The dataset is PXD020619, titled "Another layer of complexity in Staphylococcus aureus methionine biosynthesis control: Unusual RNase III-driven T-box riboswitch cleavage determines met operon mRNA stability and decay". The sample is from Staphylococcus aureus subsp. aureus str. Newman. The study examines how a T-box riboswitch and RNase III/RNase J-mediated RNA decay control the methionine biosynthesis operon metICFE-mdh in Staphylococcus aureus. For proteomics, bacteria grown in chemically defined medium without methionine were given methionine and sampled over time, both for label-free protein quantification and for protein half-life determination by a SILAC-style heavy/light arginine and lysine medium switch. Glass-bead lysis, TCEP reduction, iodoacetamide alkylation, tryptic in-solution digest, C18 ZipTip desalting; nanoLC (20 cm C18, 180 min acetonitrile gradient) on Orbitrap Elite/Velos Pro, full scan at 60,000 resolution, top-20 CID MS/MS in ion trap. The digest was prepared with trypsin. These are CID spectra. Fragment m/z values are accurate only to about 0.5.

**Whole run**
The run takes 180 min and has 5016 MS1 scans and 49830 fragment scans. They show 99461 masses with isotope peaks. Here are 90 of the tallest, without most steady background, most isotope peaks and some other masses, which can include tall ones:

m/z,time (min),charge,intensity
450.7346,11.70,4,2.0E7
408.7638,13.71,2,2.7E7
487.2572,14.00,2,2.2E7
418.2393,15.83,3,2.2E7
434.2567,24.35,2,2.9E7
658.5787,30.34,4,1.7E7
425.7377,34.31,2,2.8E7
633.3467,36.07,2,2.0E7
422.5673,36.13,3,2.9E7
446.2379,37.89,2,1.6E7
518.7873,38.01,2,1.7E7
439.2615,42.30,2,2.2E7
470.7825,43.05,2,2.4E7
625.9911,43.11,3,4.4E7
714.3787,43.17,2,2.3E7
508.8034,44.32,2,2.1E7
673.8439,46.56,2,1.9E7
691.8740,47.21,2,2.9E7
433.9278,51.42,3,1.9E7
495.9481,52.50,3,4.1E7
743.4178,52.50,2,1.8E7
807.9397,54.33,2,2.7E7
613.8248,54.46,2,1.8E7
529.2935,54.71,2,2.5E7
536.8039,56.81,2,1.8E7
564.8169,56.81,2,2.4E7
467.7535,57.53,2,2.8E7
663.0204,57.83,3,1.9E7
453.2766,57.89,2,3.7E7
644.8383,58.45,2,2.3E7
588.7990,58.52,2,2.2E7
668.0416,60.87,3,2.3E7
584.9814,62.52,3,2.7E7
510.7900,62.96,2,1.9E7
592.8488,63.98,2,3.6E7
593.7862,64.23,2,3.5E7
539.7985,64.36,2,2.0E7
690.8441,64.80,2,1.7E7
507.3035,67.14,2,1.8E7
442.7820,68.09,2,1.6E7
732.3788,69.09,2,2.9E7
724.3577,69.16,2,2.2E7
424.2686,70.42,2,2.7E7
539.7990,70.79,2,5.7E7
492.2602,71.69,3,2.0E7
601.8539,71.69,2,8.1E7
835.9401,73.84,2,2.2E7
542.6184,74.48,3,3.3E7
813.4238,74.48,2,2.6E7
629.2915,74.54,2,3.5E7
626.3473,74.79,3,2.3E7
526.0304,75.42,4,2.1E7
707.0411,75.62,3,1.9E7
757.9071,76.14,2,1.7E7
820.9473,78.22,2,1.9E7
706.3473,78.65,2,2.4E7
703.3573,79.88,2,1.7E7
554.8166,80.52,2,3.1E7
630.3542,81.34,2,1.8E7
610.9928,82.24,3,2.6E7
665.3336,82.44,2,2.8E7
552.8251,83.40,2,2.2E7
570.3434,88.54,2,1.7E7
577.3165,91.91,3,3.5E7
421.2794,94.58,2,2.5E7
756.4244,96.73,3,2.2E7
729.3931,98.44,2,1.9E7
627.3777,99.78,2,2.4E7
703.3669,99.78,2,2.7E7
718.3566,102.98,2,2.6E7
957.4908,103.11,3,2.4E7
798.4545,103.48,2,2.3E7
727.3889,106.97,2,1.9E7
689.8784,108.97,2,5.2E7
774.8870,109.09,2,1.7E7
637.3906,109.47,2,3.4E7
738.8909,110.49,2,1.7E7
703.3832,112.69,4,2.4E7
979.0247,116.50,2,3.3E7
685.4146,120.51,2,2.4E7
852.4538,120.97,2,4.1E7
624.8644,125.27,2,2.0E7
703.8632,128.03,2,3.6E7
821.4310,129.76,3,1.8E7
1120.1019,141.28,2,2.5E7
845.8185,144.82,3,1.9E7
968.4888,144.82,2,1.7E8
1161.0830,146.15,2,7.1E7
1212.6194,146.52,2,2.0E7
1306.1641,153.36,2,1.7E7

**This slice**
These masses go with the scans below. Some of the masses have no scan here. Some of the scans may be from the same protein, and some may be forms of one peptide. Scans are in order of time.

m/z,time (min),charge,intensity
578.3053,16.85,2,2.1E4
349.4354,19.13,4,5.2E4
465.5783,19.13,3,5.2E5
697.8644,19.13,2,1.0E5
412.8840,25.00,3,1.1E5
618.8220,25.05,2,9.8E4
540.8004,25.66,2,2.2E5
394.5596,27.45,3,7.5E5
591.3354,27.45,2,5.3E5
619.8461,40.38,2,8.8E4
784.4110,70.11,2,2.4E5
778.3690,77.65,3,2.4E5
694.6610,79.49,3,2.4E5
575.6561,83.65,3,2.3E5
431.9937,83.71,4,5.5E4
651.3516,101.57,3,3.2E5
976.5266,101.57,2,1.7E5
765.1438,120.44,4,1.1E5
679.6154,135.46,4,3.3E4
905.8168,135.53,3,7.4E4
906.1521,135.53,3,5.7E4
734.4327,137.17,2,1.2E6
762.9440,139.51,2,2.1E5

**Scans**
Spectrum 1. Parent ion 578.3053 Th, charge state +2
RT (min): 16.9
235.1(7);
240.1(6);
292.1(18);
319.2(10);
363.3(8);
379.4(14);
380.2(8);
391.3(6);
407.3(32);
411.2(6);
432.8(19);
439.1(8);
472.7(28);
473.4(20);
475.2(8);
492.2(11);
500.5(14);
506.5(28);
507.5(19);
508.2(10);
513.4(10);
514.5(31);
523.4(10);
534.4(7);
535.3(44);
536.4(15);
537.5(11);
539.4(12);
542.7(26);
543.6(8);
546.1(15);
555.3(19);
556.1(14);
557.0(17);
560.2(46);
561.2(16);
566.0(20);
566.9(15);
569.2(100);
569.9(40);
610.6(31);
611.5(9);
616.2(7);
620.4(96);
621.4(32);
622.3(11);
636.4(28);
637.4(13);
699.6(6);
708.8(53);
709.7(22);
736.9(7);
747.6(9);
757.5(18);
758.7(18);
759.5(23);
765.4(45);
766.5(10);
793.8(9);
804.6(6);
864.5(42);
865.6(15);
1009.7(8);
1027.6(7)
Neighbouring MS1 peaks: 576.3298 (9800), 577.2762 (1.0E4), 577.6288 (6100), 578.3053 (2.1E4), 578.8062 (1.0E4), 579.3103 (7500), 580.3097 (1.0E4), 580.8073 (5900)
Peaks accounted for:
- 569.2: precursor-18^2
- 765.4: y6
- 535.3: y4
- 864.5: y7
- 407.3: y3
- 514.5: y8^2
- 636.4: y5
- 432.8: y7^2
- 292.1: b3
- 536.4: y4 iso1
- 865.6: y7 iso1
- 637.4: y5 iso1
- 766.5: y6 iso1
- 363.3: a4
- 1027.6: y8
- 391.3: b4
Peptide call: AGYVETKPYK
Certainty: 99%
Alternative assignments: -
Protein: Manganese transport regulator (feoA, A0A0H3K6K5)

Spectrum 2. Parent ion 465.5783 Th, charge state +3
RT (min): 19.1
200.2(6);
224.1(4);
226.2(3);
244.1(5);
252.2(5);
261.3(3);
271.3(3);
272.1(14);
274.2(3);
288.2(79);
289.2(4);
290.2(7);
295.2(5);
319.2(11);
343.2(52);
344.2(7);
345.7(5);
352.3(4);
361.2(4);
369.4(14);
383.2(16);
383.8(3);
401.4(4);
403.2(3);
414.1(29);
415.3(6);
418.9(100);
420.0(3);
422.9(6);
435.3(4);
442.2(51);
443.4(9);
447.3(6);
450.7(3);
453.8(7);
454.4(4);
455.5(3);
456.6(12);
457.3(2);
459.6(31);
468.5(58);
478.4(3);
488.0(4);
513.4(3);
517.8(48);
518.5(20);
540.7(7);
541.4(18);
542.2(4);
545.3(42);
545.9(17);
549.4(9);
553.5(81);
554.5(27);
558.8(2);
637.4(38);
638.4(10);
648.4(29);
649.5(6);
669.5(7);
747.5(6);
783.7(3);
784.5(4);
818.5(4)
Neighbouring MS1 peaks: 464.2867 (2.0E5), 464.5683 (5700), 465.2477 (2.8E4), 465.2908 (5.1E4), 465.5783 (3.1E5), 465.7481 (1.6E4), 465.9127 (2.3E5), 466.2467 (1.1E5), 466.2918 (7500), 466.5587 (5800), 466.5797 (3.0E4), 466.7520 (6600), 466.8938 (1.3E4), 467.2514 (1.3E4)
Peaks accounted for:
- 418.9: y7^2
- 553.5: y10^2
- 288.2: y2
- 468.5: y8^2
- 343.2: b3-18
- 442.2: b4-18
- 517.8: y9^2
- 637.4: y5
- 459.6: precursor-18^3
- 383.2: y6^2
- 369.4: y10^3
- 272.1: b2-18
- 319.2: y5^2
- 638.4: y5 iso1
- 290.2: b2
- 361.2: b3
- 403.2: y3
Peptide call: EC(cam)AVVAKPHDIR
Certainty: 99%
Alternative assignments: -
Protein: Putative long chain fatty acid-CoA ligase VraA (NWMN_2506, A0A0H3KAL4)

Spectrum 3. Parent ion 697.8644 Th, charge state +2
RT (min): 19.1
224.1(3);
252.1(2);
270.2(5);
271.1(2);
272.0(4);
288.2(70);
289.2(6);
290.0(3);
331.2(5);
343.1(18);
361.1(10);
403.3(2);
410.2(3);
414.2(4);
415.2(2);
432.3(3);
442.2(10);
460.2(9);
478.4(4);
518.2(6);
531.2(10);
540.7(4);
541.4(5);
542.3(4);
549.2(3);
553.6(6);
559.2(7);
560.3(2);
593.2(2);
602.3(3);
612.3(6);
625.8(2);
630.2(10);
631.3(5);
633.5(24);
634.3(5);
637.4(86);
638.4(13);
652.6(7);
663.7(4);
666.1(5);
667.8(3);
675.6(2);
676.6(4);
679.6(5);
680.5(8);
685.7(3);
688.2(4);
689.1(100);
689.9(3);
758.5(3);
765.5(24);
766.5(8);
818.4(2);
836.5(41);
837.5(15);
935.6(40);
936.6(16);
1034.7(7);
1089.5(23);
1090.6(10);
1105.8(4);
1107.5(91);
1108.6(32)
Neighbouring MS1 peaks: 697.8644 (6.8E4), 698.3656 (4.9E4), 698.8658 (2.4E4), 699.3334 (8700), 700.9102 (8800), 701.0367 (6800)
The same neutral mass as scan 2, in a different charge state and at about the same time. The peaks in common include scan 2's b2, b3, y2, y3 and y5.
Peaks accounted for:
- 689.1: precursor-18^2
- 1107.5: b10
- 637.4: y5
- 288.2: y2
- 836.5: y7
- 935.6: y8
- 1108.6: b10 iso1
- 765.5: y6
- 633.5: y11^2
- 1089.5: b10-18
- 343.1: b3-18
- 936.6: y8 iso1
- 837.5: y7 iso1
- 638.4: y5 iso1
- 1090.6: b10-18 iso1
- 630.2: b6
- 531.2: a5
- 442.2: b4-18
- 361.1: b3
- 460.2: b4
- 766.5: y6 iso1
- 559.2: b5
- 1034.7: y9
- 612.3: b6-18
- 541.4: b5-18
- 270.2: y2-18
- 631.3: b6 iso1
- 272.0: b2-18
- 1105.8: y10
- 290.0: b2
- 758.5: b7
- 432.3: a4
- 403.3: y3
- 560.3: b5 iso1
- 818.4: y7-18
Peptide call: EC(cam)AVVAKPHDIR
Certainty: 99%
Alternative assignments: -
Protein: Putative long chain fatty acid-CoA ligase VraA (NWMN_2506, A0A0H3KAL4)

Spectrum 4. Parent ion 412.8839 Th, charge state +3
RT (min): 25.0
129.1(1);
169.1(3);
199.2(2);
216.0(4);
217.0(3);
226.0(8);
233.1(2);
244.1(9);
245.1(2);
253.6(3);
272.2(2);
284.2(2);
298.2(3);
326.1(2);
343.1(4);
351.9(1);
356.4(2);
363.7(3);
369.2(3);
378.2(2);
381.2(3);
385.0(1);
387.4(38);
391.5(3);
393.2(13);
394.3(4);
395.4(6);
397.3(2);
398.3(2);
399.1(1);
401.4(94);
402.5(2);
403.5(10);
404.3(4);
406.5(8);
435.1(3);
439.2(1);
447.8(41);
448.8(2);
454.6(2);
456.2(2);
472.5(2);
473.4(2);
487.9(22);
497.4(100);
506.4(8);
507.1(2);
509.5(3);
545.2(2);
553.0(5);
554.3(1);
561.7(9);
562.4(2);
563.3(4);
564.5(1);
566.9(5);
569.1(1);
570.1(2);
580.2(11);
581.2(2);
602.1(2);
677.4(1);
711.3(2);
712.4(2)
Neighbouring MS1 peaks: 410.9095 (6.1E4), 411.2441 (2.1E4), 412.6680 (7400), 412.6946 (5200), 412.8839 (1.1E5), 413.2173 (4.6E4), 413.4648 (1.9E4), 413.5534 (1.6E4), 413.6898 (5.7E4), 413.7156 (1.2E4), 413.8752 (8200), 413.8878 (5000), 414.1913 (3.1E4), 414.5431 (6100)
Peaks accounted for:
- 497.4: y8^2
- 401.4: b7^2
- 447.8: y7^2
- 393.2: b7-17^2 or b7-18^2
- 244.1: b2
- 561.7: y9^2
- 226.0: b2-18
- 216.0: a2
- 563.3: y4
- 343.1: b3
- 435.1: y3
- 363.7: y5^2
- 272.2: y2
- 564.5: y4 iso1
Peptide call: NEVAPYKYPR
Certainty: 99%
Alternative assignments: -
Protein: Putative long chain fatty acid-CoA ligase VraA (NWMN_2506, A0A0H3KAL4)

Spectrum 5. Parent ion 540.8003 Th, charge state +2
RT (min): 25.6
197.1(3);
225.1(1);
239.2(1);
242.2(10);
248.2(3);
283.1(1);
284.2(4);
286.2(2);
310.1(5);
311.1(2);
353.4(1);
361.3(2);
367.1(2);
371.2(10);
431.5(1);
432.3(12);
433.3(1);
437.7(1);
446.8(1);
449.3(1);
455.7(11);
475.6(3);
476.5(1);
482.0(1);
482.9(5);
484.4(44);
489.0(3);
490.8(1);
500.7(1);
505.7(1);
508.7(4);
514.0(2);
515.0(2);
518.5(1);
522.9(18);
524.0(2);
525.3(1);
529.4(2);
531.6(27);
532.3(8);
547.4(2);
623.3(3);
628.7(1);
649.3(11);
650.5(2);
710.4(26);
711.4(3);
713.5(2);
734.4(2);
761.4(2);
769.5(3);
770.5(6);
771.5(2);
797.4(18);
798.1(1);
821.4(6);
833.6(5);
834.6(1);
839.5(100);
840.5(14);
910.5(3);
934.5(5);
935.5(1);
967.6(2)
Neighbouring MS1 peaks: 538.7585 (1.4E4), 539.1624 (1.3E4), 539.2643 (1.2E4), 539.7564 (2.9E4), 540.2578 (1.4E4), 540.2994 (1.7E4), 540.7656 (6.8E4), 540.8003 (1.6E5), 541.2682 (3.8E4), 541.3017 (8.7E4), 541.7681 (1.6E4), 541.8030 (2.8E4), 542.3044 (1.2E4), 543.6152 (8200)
Peaks accounted for:
- 839.5: y7
- 484.4: y8^2
- 531.6: precursor-18^2
- 710.4: y6
- 840.5: y7 iso1
- 432.3: y4
- 649.3: b5
- 242.2: b2
- 371.2: b3
- 821.4: y7-18
- 934.5: b8
- 833.6: b7
- 711.4: y6 iso1
- 248.2: y2
- 650.5: b5 iso1
- 967.6: y8
- 433.3: y4 iso1
- 935.5: b8 iso1
- 834.6: b7 iso1
Peptide call: IKEYDALTK
Certainty: 99%
Alternative assignments: -
Protein: Putative long chain fatty acid-CoA ligase VraA (NWMN_2506, A0A0H3KAL4)

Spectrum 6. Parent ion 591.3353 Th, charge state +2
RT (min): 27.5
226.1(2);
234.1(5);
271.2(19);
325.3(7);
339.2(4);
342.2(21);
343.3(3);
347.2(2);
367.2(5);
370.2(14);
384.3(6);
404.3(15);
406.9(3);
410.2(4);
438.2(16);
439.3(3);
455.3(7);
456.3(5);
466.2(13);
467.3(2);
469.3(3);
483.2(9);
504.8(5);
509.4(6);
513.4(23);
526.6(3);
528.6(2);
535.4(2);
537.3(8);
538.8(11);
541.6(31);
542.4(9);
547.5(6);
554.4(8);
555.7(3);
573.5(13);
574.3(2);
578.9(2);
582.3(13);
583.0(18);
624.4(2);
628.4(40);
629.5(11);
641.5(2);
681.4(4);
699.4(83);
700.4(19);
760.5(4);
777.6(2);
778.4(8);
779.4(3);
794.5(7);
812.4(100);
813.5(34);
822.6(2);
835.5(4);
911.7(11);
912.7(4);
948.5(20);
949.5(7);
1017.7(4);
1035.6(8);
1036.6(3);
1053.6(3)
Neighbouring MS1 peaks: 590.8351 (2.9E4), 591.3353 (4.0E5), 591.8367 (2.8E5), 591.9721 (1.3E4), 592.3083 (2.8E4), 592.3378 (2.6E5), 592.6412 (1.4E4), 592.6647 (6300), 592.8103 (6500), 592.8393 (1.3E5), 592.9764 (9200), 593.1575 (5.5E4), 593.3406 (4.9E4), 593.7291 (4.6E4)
Peaks accounted for:
- 812.4: y8
- 699.4: y7
- 628.4: y6
- 813.5: y8 iso1
- 541.6: y11^2 or y5
- 513.4: y10^2
- 342.2: a4
- 948.5: b10
- 271.2: b3
- 700.4: y7 iso1
- 404.3: y4
- 370.2: b4
- 466.2: b5-17
- 582.3: precursor-18^2
- 629.5: y6 iso1
- 911.7: y9
- 483.2: b5
- 537.3: b6-17
- 554.4: b6
- 778.4: b8
- 1035.6: b11
- 455.3: a5
- 794.5: y8-18
- 949.5: b10 iso1
- 234.1: y2
- 681.4: y7-18
- 912.7: y9 iso1
- 835.5: b9
- 760.5: b8-18
- 1036.6: b11 iso1
- 406.9: y8^2
- 779.4: b8 iso1
- 624.4: b7-17
- 641.5: b7
- 347.2: y3
- 467.3: b5-17 iso1
Peptide call: VGNVLASHGLSK
Certainty: 99%
Alternative assignments: -
Protein: Putative long chain fatty acid-CoA ligase VraA (NWMN_2506, A0A0H3KAL4)

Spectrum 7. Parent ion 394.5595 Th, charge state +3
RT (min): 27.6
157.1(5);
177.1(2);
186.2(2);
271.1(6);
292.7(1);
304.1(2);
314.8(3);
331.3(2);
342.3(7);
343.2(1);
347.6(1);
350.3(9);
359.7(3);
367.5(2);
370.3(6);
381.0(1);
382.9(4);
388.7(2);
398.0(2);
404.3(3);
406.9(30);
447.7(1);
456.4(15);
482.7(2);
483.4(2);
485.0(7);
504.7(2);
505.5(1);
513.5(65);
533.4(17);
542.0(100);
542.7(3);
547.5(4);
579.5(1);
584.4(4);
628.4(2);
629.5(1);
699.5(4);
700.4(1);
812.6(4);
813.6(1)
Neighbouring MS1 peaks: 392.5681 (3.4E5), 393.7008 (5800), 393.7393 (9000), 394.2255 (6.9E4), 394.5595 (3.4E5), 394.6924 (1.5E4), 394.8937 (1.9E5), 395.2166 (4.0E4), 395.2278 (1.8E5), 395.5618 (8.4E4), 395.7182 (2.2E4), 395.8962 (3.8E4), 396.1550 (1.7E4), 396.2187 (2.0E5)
Same neutral mass as scan 6, in a different charge state and at about the same time. The peaks in common include scan 6's b4, y4, y6, y7, y8, y8^2 and y10^2.
Peaks accounted for:
- 542.0: y11^2
- 513.5: y10^2
- 406.9: y8^2
- 456.4: y9^2
- 350.3: y7^2
- 370.3: b4
- 157.1: b2
- 699.5: y7
- 812.6: y8
- 314.8: y6^2
- 404.3: y4
- 628.4: y6
- 700.4: y7 iso1
- 813.6: y8 iso1
- 629.5: y6 iso1
Peptide call: VGNVLASHGLSK
Certainty: 99%
Alternative assignments: -
Protein: Putative long chain fatty acid-CoA ligase VraA (NWMN_2506, A0A0H3KAL4)

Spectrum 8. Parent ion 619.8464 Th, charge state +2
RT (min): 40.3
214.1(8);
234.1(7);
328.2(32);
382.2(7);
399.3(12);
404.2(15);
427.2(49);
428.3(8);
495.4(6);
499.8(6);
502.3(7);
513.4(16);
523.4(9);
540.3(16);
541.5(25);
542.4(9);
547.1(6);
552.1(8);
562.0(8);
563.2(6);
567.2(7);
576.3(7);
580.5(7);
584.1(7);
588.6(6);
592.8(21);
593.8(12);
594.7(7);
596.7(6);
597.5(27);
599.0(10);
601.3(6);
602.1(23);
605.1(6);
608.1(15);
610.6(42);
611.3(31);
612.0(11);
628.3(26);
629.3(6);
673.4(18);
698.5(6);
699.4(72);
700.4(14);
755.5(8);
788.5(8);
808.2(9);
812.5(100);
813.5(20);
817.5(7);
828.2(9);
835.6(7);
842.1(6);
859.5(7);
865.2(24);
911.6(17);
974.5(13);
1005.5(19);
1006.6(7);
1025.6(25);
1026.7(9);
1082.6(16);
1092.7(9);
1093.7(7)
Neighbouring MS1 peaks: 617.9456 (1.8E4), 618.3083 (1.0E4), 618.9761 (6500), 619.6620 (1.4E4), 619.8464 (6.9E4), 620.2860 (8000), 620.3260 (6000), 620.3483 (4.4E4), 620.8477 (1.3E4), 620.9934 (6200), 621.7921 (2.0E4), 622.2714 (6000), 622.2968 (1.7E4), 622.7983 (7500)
Relative to scan 7, this peptide measures about 57.02 Da heavier. Recurring here: scan 7's y4, y6, y7, y8 and y10^2. Moved by the same mass: scan 7's b2 to 214.1, b4 to 427.2.
Peaks accounted for:
- 812.5: y8
- 699.4: y7
- 427.2: b4
- 610.6: precursor-18^2
- 328.2: b3
- 628.3: y6
- 1025.6: y10
- 813.5: y8 iso1
- 1005.5: b10
- 911.6: y9
- 540.3: b5
- 513.4: y10^2
- 1082.6: y11
- 404.2: y4
- 700.4: y7 iso1
- 399.3: a4
- 1026.7: y10 iso1
- 1092.7: b11
- 523.4: b5-17 or y5-18
- 214.1: b2
- 428.3: b4 iso1
- 1093.7: b11 iso1
- 1006.6: b10 iso1
- 835.6: b8
- 817.5: b8-18
- 234.1: y2
- 629.3: y6 iso1
- 698.5: b7
Peptide call: (cam)-VGNVLASHGLSK
Certainty: 90%
Alternative assignments: -
Protein: Putative long chain fatty acid-CoA ligase VraA (NWMN_2506, A0A0H3KAL4)

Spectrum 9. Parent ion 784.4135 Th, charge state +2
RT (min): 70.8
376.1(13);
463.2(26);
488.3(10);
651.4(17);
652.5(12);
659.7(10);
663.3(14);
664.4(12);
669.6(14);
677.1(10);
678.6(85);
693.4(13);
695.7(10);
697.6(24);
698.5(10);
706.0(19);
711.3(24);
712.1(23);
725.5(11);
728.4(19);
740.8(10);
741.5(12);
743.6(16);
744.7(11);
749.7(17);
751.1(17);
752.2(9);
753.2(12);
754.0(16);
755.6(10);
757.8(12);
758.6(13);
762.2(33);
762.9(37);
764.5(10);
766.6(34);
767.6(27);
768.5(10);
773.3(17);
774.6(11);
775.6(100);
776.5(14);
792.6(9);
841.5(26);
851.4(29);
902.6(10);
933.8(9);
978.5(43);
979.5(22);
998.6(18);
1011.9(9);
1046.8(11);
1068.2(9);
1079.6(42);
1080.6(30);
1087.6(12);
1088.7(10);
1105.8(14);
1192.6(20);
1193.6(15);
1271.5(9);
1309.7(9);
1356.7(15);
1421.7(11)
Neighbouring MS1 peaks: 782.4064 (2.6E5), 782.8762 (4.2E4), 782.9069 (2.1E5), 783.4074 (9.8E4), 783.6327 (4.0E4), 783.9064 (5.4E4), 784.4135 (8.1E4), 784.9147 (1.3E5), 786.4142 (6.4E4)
Peaks accounted for:
- 775.6: precursor-18^2
- 678.6: y12^2
- 978.5: y9
- 1079.6: y10
- 1080.6: y10 iso1
- 463.2: y4
- 979.5: y9 iso1
- 1192.6: y11 or b11
- 663.3: y6
- 376.1: y3 or b3
- 1087.6: b10-18
- 1421.7: b13
- 1088.7: b10-18 iso1
- 792.6: y7
Peptide call: VLYITGEESLSQTK
Certainty: 99%
Alternative assignments: -
Protein: DNA repair protein RadA (radA, A0A0H3K757)

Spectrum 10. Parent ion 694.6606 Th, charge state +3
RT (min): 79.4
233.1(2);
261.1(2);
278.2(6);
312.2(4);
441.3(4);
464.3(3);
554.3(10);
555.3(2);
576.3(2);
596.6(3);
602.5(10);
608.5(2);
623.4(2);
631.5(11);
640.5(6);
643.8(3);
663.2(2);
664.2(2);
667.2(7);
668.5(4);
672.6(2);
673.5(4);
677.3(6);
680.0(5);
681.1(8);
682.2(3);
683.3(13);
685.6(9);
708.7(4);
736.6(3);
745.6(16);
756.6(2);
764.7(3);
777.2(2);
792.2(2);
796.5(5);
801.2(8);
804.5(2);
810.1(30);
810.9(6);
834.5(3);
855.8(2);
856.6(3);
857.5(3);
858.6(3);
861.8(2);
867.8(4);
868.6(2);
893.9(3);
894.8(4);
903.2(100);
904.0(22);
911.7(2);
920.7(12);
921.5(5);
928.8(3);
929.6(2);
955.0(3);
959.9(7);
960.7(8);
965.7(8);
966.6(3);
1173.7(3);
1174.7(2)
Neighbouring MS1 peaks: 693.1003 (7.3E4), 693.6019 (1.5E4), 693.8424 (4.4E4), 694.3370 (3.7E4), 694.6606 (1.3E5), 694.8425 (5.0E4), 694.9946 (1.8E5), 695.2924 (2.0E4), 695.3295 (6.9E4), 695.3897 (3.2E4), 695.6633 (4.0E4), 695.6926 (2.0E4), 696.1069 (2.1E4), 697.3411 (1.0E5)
Peaks accounted for:
- 903.2: y14^2
- 810.1: y13^2
- 745.6: y12^2
- 631.5: y10^2
- 602.5: y14^3
- 554.3: y4
- 801.2: y13-18^2
- 681.1: y11^2
- 959.9: y15^2
- 278.2: b2
- 796.5: y6
- 312.2: y2
- 441.3: y3
- 643.8: b10^2
- 464.3: b3
- 261.1: b2-17
- 555.3: y4 iso1
Peptide call: YNWEEVHQEAEILEHR
Certainty: 99%
Alternative assignments: -
Protein: Manganese transport regulator (feoA, A0A0H3K6K5)

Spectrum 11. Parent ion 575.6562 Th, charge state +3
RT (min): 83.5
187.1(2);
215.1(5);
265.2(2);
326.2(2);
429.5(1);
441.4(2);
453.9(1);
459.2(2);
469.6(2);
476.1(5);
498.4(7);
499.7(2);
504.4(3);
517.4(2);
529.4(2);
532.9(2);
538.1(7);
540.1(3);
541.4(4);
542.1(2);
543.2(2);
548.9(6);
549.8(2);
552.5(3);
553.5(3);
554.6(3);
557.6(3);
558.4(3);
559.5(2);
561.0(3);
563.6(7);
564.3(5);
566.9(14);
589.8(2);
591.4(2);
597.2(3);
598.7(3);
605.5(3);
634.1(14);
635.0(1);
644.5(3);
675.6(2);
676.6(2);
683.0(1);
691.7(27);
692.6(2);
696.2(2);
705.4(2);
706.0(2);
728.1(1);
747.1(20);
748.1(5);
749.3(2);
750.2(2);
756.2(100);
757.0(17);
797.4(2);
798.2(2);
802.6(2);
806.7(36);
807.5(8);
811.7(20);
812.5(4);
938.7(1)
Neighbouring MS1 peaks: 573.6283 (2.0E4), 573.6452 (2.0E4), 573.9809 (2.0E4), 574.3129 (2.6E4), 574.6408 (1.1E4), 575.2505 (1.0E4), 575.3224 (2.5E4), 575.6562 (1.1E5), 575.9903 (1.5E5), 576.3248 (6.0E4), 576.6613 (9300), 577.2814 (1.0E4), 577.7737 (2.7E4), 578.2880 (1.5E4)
Peaks accounted for:
- 756.2: y13^2
- 806.7: y14^2
- 691.7: y12^2
- 747.1: y13-18^2
- 634.1: y11^2
- 548.9: y9^2
- 215.1: b2
- 541.4: b10^2
- 605.5: y10^2
- 644.5: y5
- 326.2: b3-18
- 529.4: y4
- 187.1: a2
Peptide call: LTEDGLTHTLDIIKR
Certainty: 99%
Alternative assignments: -
Protein: Manganese transport regulator (feoA, A0A0H3K6K5)

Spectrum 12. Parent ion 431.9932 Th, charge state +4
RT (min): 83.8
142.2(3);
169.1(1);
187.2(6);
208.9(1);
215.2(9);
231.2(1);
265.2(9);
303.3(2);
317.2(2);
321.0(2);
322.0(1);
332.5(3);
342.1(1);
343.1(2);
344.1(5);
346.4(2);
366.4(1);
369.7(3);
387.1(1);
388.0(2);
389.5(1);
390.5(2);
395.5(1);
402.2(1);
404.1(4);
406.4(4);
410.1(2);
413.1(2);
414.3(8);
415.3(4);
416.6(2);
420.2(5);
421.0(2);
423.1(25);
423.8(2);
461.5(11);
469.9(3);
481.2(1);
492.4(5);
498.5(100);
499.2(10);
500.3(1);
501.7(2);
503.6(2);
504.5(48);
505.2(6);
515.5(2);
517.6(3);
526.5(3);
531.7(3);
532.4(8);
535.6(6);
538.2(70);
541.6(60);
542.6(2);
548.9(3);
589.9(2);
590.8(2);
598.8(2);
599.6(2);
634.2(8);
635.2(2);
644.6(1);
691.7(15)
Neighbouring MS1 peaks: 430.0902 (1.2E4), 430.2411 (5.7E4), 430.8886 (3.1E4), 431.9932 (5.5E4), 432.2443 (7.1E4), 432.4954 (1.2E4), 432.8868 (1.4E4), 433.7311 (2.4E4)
The same neutral mass as scan 11, at another charge and at about the same time. Recurring here: scan 11's b2, b10^2, y9^2 and y12^2.
Peaks accounted for:
- 498.5: y8^2
- 538.2: y14^3
- 541.6: b10^2
- 504.5: y13^3
- 423.1: y11^3
- 691.7: y12^2
- 461.5: y12^3
- 265.2: y4^2
- 215.2: b2
- 187.2: a2
- 344.1: b3
- 548.9: y9^2
- 303.3: y2
Peptide call: LTEDGLTHTLDIIKR
Certainty: 99%
Alternative assignments: -
Protein: Manganese transport regulator (feoA, A0A0H3K6K5)

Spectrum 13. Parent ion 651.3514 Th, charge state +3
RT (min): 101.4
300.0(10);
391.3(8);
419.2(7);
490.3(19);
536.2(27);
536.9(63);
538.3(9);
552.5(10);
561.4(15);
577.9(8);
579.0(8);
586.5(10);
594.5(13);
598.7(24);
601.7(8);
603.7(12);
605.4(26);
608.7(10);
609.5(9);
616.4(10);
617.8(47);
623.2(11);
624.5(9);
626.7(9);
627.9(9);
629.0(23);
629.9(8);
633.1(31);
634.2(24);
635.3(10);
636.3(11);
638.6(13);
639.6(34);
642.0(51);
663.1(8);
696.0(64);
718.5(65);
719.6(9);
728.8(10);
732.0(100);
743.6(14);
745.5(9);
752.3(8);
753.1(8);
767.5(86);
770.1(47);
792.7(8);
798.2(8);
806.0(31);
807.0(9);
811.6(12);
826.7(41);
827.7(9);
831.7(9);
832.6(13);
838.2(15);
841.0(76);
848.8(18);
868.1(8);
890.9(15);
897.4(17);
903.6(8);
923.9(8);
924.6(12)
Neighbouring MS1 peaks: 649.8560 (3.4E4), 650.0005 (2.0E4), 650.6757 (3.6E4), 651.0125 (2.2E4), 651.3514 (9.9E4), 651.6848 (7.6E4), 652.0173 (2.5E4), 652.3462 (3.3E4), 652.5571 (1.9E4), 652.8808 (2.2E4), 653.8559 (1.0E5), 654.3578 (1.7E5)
Peaks accounted for:
- 732.0: y12^2
- 767.5: y13^2
- 841.0: y14^2
- 718.5: y6
- 617.8: b11^2
- 605.4: y5
- 490.3: b5
- 897.4: y15^2
- 561.4: b10^2 or y14^3
- 831.7: y7
- 719.6: y6 iso1
- 923.9: y16-18^2
- 903.6: b16^2
- 419.2: b4
Peptide call: SALFAPEKYNIISEIEK
Certainty: 99%
Alternative assignments: -
Protein: Putative long chain fatty acid-CoA ligase VraA (NWMN_2506, A0A0H3KAL4)

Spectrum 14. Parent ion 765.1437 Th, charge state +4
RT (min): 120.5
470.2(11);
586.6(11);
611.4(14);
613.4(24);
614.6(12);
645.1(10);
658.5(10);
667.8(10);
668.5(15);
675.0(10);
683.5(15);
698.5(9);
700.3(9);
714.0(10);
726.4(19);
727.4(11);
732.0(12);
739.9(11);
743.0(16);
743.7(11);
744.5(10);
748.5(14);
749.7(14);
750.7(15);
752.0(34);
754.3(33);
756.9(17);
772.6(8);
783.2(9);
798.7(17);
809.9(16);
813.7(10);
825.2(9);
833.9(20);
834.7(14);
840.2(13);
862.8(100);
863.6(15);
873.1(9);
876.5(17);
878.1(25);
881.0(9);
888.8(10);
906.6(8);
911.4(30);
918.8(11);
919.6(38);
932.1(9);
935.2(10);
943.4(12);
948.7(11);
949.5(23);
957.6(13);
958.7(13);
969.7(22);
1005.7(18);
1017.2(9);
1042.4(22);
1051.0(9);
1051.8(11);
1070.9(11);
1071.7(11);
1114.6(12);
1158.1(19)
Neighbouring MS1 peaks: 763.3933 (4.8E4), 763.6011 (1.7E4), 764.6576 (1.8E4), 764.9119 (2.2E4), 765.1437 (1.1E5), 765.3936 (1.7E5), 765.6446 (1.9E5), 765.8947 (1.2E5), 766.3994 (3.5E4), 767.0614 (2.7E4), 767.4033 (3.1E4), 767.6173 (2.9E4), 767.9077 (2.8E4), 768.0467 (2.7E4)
Peaks accounted for:
- 862.8: y16^2
- 613.4: b5
- 969.7: y18^2
- 833.9: y15^2
- 726.4: b6
- 611.4: b11^2
- 957.6: b9
- 727.4: b6 iso1
- 1051.0: y19^2
Peptide call: RDDIIISSGYTIGPFEVEDALTNHPAVK
Certainty: 90%
Alternative assignments: -
Protein: Putative long chain fatty acid-CoA ligase VraA (NWMN_2506, A0A0H3KAL4)

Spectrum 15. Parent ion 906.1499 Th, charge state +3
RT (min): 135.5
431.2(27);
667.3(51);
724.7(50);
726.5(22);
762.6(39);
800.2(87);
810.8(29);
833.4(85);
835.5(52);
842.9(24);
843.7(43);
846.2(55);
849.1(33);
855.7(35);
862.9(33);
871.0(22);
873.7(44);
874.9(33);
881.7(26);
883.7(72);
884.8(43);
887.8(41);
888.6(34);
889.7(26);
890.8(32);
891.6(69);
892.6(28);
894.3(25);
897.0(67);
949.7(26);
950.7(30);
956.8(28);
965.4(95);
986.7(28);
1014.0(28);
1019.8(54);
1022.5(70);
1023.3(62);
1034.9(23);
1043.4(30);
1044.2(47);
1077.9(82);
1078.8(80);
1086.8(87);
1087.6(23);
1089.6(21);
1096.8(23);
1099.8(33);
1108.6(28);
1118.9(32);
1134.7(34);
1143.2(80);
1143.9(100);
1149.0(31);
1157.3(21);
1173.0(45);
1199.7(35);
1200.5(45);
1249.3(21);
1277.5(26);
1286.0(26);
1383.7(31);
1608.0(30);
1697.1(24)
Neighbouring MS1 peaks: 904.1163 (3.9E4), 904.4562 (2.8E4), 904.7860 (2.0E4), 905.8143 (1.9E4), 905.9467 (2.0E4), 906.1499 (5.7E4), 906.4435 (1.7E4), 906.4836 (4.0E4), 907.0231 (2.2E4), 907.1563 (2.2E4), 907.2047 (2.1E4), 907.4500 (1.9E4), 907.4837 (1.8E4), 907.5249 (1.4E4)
Peaks accounted for:
- 965.4: y17^2
- 800.2: y21^3
- 1086.8: y19^2
- 833.4: y22^3
- 1143.2: y20^2
- 1022.5: y18^2
- 891.6: y7
- 897.0: y16^2
- 846.2: y15^2
- 1019.8: y8
- 724.7: y12^2 or y19^3
- 762.6: y6 or y20^3
- 1199.7: y21^2
- 849.1: b16^2
- 1118.9: y9
- 1383.7: b13
- 810.8: y14^2
- 892.6: y7 iso1
- 1014.0: y18-17^2 or y18-18^2
- 431.2: b4
- 1697.1: b16
- 1096.8: b10
- 1249.3: y22^2
Peptide call: AFVILQDHTAGDDTLVKELQQFVK with an M+1 precursor
Certainty: 90%
Alternative assignments: -
Protein: Putative long chain fatty acid-CoA ligase VraA (NWMN_2506, A0A0H3KAL4)

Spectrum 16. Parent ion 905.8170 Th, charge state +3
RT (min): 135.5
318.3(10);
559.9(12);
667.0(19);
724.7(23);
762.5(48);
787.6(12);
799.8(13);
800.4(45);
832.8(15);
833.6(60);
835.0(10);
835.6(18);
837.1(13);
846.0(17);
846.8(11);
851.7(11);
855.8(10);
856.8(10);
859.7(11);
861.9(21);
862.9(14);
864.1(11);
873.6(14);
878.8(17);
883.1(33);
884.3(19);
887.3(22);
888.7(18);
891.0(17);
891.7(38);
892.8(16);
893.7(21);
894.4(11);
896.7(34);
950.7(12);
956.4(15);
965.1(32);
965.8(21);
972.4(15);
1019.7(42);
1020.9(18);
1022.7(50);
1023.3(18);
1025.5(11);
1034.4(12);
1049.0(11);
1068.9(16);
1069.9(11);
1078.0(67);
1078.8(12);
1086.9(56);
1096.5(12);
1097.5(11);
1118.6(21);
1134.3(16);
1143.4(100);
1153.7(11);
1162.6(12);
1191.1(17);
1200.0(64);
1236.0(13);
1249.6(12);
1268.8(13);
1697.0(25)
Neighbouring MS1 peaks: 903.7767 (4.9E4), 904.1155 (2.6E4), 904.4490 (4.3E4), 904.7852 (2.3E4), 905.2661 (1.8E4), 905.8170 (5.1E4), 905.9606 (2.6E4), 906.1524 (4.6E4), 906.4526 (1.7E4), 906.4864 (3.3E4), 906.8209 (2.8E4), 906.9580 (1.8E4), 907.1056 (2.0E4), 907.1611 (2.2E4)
Peaks accounted for:
- 1143.4: y20^2
- 1200.0: y21^2
- 833.6: y22^3
- 1086.9: y19^2
- 1022.7: y18^2
- 762.5: y6
- 800.4: y21^3
- 1019.7: y8
- 891.7: y7
- 896.7: y16^2
- 965.1: y17^2
- 1697.0: b16
- 724.7: y12^2
- 1118.6: y9
- 667.0: y11^2
- 1020.9: y8 iso1
- 846.0: y15^2
- 1134.3: y20-18^2
- 892.8: y7 iso1
- 873.6: y7-18
- 799.8: b15^2
- 1268.8: b12
- 1236.0: b22^2
- 787.6: b7
- 1162.6: b21^2
- 1096.5: b10
- 1034.4: b19^2
- 1249.6: y22^2
- 559.9: y9^2
- 1153.7: b11
- 318.3: b3
Peptide call: AFVILQDHTAGDDTLVKELQQFVK
Certainty: 99%
Alternative assignments: -
Protein: Putative long chain fatty acid-CoA ligase VraA (NWMN_2506, A0A0H3KAL4)

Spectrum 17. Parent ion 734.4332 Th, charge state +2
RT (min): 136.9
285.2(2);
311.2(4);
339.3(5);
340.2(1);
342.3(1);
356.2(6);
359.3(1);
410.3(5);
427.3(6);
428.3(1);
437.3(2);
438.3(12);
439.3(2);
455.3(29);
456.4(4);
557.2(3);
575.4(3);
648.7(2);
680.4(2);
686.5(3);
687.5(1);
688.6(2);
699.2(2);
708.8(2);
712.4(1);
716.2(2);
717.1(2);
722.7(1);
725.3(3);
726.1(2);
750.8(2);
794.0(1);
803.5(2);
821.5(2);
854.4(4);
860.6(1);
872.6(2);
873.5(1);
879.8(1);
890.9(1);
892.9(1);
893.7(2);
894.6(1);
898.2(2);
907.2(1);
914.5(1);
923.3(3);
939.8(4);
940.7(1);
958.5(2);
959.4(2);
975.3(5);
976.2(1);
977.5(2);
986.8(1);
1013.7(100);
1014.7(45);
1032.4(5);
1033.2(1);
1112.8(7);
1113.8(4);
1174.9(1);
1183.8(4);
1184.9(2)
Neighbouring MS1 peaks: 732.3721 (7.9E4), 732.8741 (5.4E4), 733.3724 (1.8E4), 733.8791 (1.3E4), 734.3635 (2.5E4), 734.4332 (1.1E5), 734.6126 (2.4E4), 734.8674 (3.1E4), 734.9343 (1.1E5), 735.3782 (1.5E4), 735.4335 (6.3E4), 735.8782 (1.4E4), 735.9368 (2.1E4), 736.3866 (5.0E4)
Peaks accounted for:
- 1013.7: y9
- 1014.7: y9 iso1
- 455.3: b5
- 438.3: b5-17
- 1112.8: y10
- 427.3: a5
- 356.2: b4
- 339.3: b4-17
- 1113.8: y10 iso1
- 1183.8: y11
- 456.4: b5 iso1
- 575.4: y5
- 1184.9: y11 iso1
- 437.3: b5-18
- 803.5: y7
- 439.3: b5-17 iso1
Peptide call: GNIAVPLDLPALFK
Certainty: 99%
Alternative assignments: -
Protein: Putative long chain fatty acid-CoA ligase VraA (NWMN_2506, A0A0H3KAL4)

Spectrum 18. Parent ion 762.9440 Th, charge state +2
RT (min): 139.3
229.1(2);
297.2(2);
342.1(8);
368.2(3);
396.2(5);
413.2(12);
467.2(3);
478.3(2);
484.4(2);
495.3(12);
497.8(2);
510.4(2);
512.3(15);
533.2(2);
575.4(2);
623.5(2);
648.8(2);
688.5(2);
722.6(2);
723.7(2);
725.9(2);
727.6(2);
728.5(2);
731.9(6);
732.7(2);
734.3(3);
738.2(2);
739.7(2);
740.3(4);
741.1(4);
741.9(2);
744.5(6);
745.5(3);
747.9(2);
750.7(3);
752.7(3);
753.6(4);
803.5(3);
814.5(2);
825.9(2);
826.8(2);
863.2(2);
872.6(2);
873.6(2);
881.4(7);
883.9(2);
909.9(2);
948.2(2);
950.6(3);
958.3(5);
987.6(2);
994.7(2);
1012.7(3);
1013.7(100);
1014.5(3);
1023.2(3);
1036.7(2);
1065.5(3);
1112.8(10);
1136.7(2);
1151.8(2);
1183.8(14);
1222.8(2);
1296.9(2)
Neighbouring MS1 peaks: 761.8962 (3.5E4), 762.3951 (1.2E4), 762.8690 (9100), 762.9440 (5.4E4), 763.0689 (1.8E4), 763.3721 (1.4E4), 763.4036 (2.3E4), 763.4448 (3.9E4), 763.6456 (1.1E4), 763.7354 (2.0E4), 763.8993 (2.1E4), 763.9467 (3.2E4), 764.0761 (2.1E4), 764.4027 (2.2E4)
Against scan 17, this peptide measures about 57.02 Da heavier. The peaks in common include scan 17's y5, y7, y9, y10 and y11. Moved by the same mass: that scan's b4 to 413.2, b5 to 512.3.
Peaks accounted for:
- 1013.7: y9
- 512.3: b5
- 1183.8: y11
- 413.2: b4
- 495.3: b5-17
- 1112.8: y10
- 342.1: b3
- 396.2: b4-17
- 950.6: b9
- 1014.5: y9 iso1
- 803.5: y7
- 575.4: y5
- 229.1: b2
- 1296.9: y12
- 722.6: b7
Peptide call: (cam)-GNIAVPLDLPALFK
Certainty: 65%
Alternative assignments: -
Protein: Putative long chain fatty acid-CoA ligase VraA (NWMN_2506, A0A0H3KAL4), if the peptide is right

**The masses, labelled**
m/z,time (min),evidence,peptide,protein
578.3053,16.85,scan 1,AGYVETKPYK,feoA
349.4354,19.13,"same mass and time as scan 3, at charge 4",EC(cam)AVVAKPHDIR,Putative long chain fatty acid-CoA ligase VraA (A0A0H3KAL4)
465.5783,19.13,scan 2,EC(cam)AVVAKPHDIR,Putative long chain fatty acid-CoA ligase VraA (A0A0H3KAL4)
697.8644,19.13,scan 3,EC(cam)AVVAKPHDIR,Putative long chain fatty acid-CoA ligase VraA (A0A0H3KAL4)
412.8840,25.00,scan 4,NEVAPYKYPR,Putative long chain fatty acid-CoA ligase VraA (A0A0H3KAL4)
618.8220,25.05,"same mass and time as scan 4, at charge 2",NEVAPYKYPR,Putative long chain fatty acid-CoA ligase VraA (A0A0H3KAL4)
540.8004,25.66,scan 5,IKEYDALTK,Putative long chain fatty acid-CoA ligase VraA (A0A0H3KAL4)
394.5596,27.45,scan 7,VGNVLASHGLSK,Putative long chain fatty acid-CoA ligase VraA (A0A0H3KAL4)
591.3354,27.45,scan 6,VGNVLASHGLSK,Putative long chain fatty acid-CoA ligase VraA (A0A0H3KAL4)
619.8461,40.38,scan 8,(cam)-VGNVLASHGLSK,Putative long chain fatty acid-CoA ligase VraA (A0A0H3KAL4)
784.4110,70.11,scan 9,VLYITGEESLSQTK,radA
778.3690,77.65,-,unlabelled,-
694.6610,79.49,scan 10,YNWEEVHQEAEILEHR,feoA
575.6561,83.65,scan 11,LTEDGLTHTLDIIKR,feoA
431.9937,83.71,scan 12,LTEDGLTHTLDIIKR,feoA
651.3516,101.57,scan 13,SALFAPEKYNIISEIEK,Putative long chain fatty acid-CoA ligase VraA (A0A0H3KAL4)
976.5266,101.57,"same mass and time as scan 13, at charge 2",SALFAPEKYNIISEIEK,Putative long chain fatty acid-CoA ligase VraA (A0A0H3KAL4)
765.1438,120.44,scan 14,RDDIIISSGYTIGPFEVEDALTNHPAVK,Putative long chain fatty acid-CoA ligase VraA (A0A0H3KAL4)
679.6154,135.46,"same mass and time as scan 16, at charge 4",AFVILQDHTAGDDTLVKELQQFVK,Putative long chain fatty acid-CoA ligase VraA (A0A0H3KAL4)
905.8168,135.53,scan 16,AFVILQDHTAGDDTLVKELQQFVK,Putative long chain fatty acid-CoA ligase VraA (A0A0H3KAL4)
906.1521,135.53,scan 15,AFVILQDHTAGDDTLVKELQQFVK with an M+1 precursor,Putative long chain fatty acid-CoA ligase VraA (A0A0H3KAL4)
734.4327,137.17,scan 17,GNIAVPLDLPALFK,Putative long chain fatty acid-CoA ligase VraA (A0A0H3KAL4)
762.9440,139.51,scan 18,(cam)-GNIAVPLDLPALFK (uncertain),"Putative long chain fatty acid-CoA ligase VraA (A0A0H3KAL4), if the peptide is right"

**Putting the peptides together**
- Scans 1, 10, 11 and 12: 3 peptides of Manganese transport regulator (feoA, A0A0H3K6K5). These scans cover residues 49-58, 62-76 and 90-105 of its 214 residues.
- Scans 2, 3, 4, 5, 6, 7, 8, 13, 14, 15, 16 and 17: 8 peptides of Putative long chain fatty acid-CoA ligase VraA (NWMN_2506, A0A0H3KAL4). These scans cover residues 11-27, 61-72, 137-145, 373-386, 424-463 and 469-502 of its 539 residues. Scan 18 may belong here too.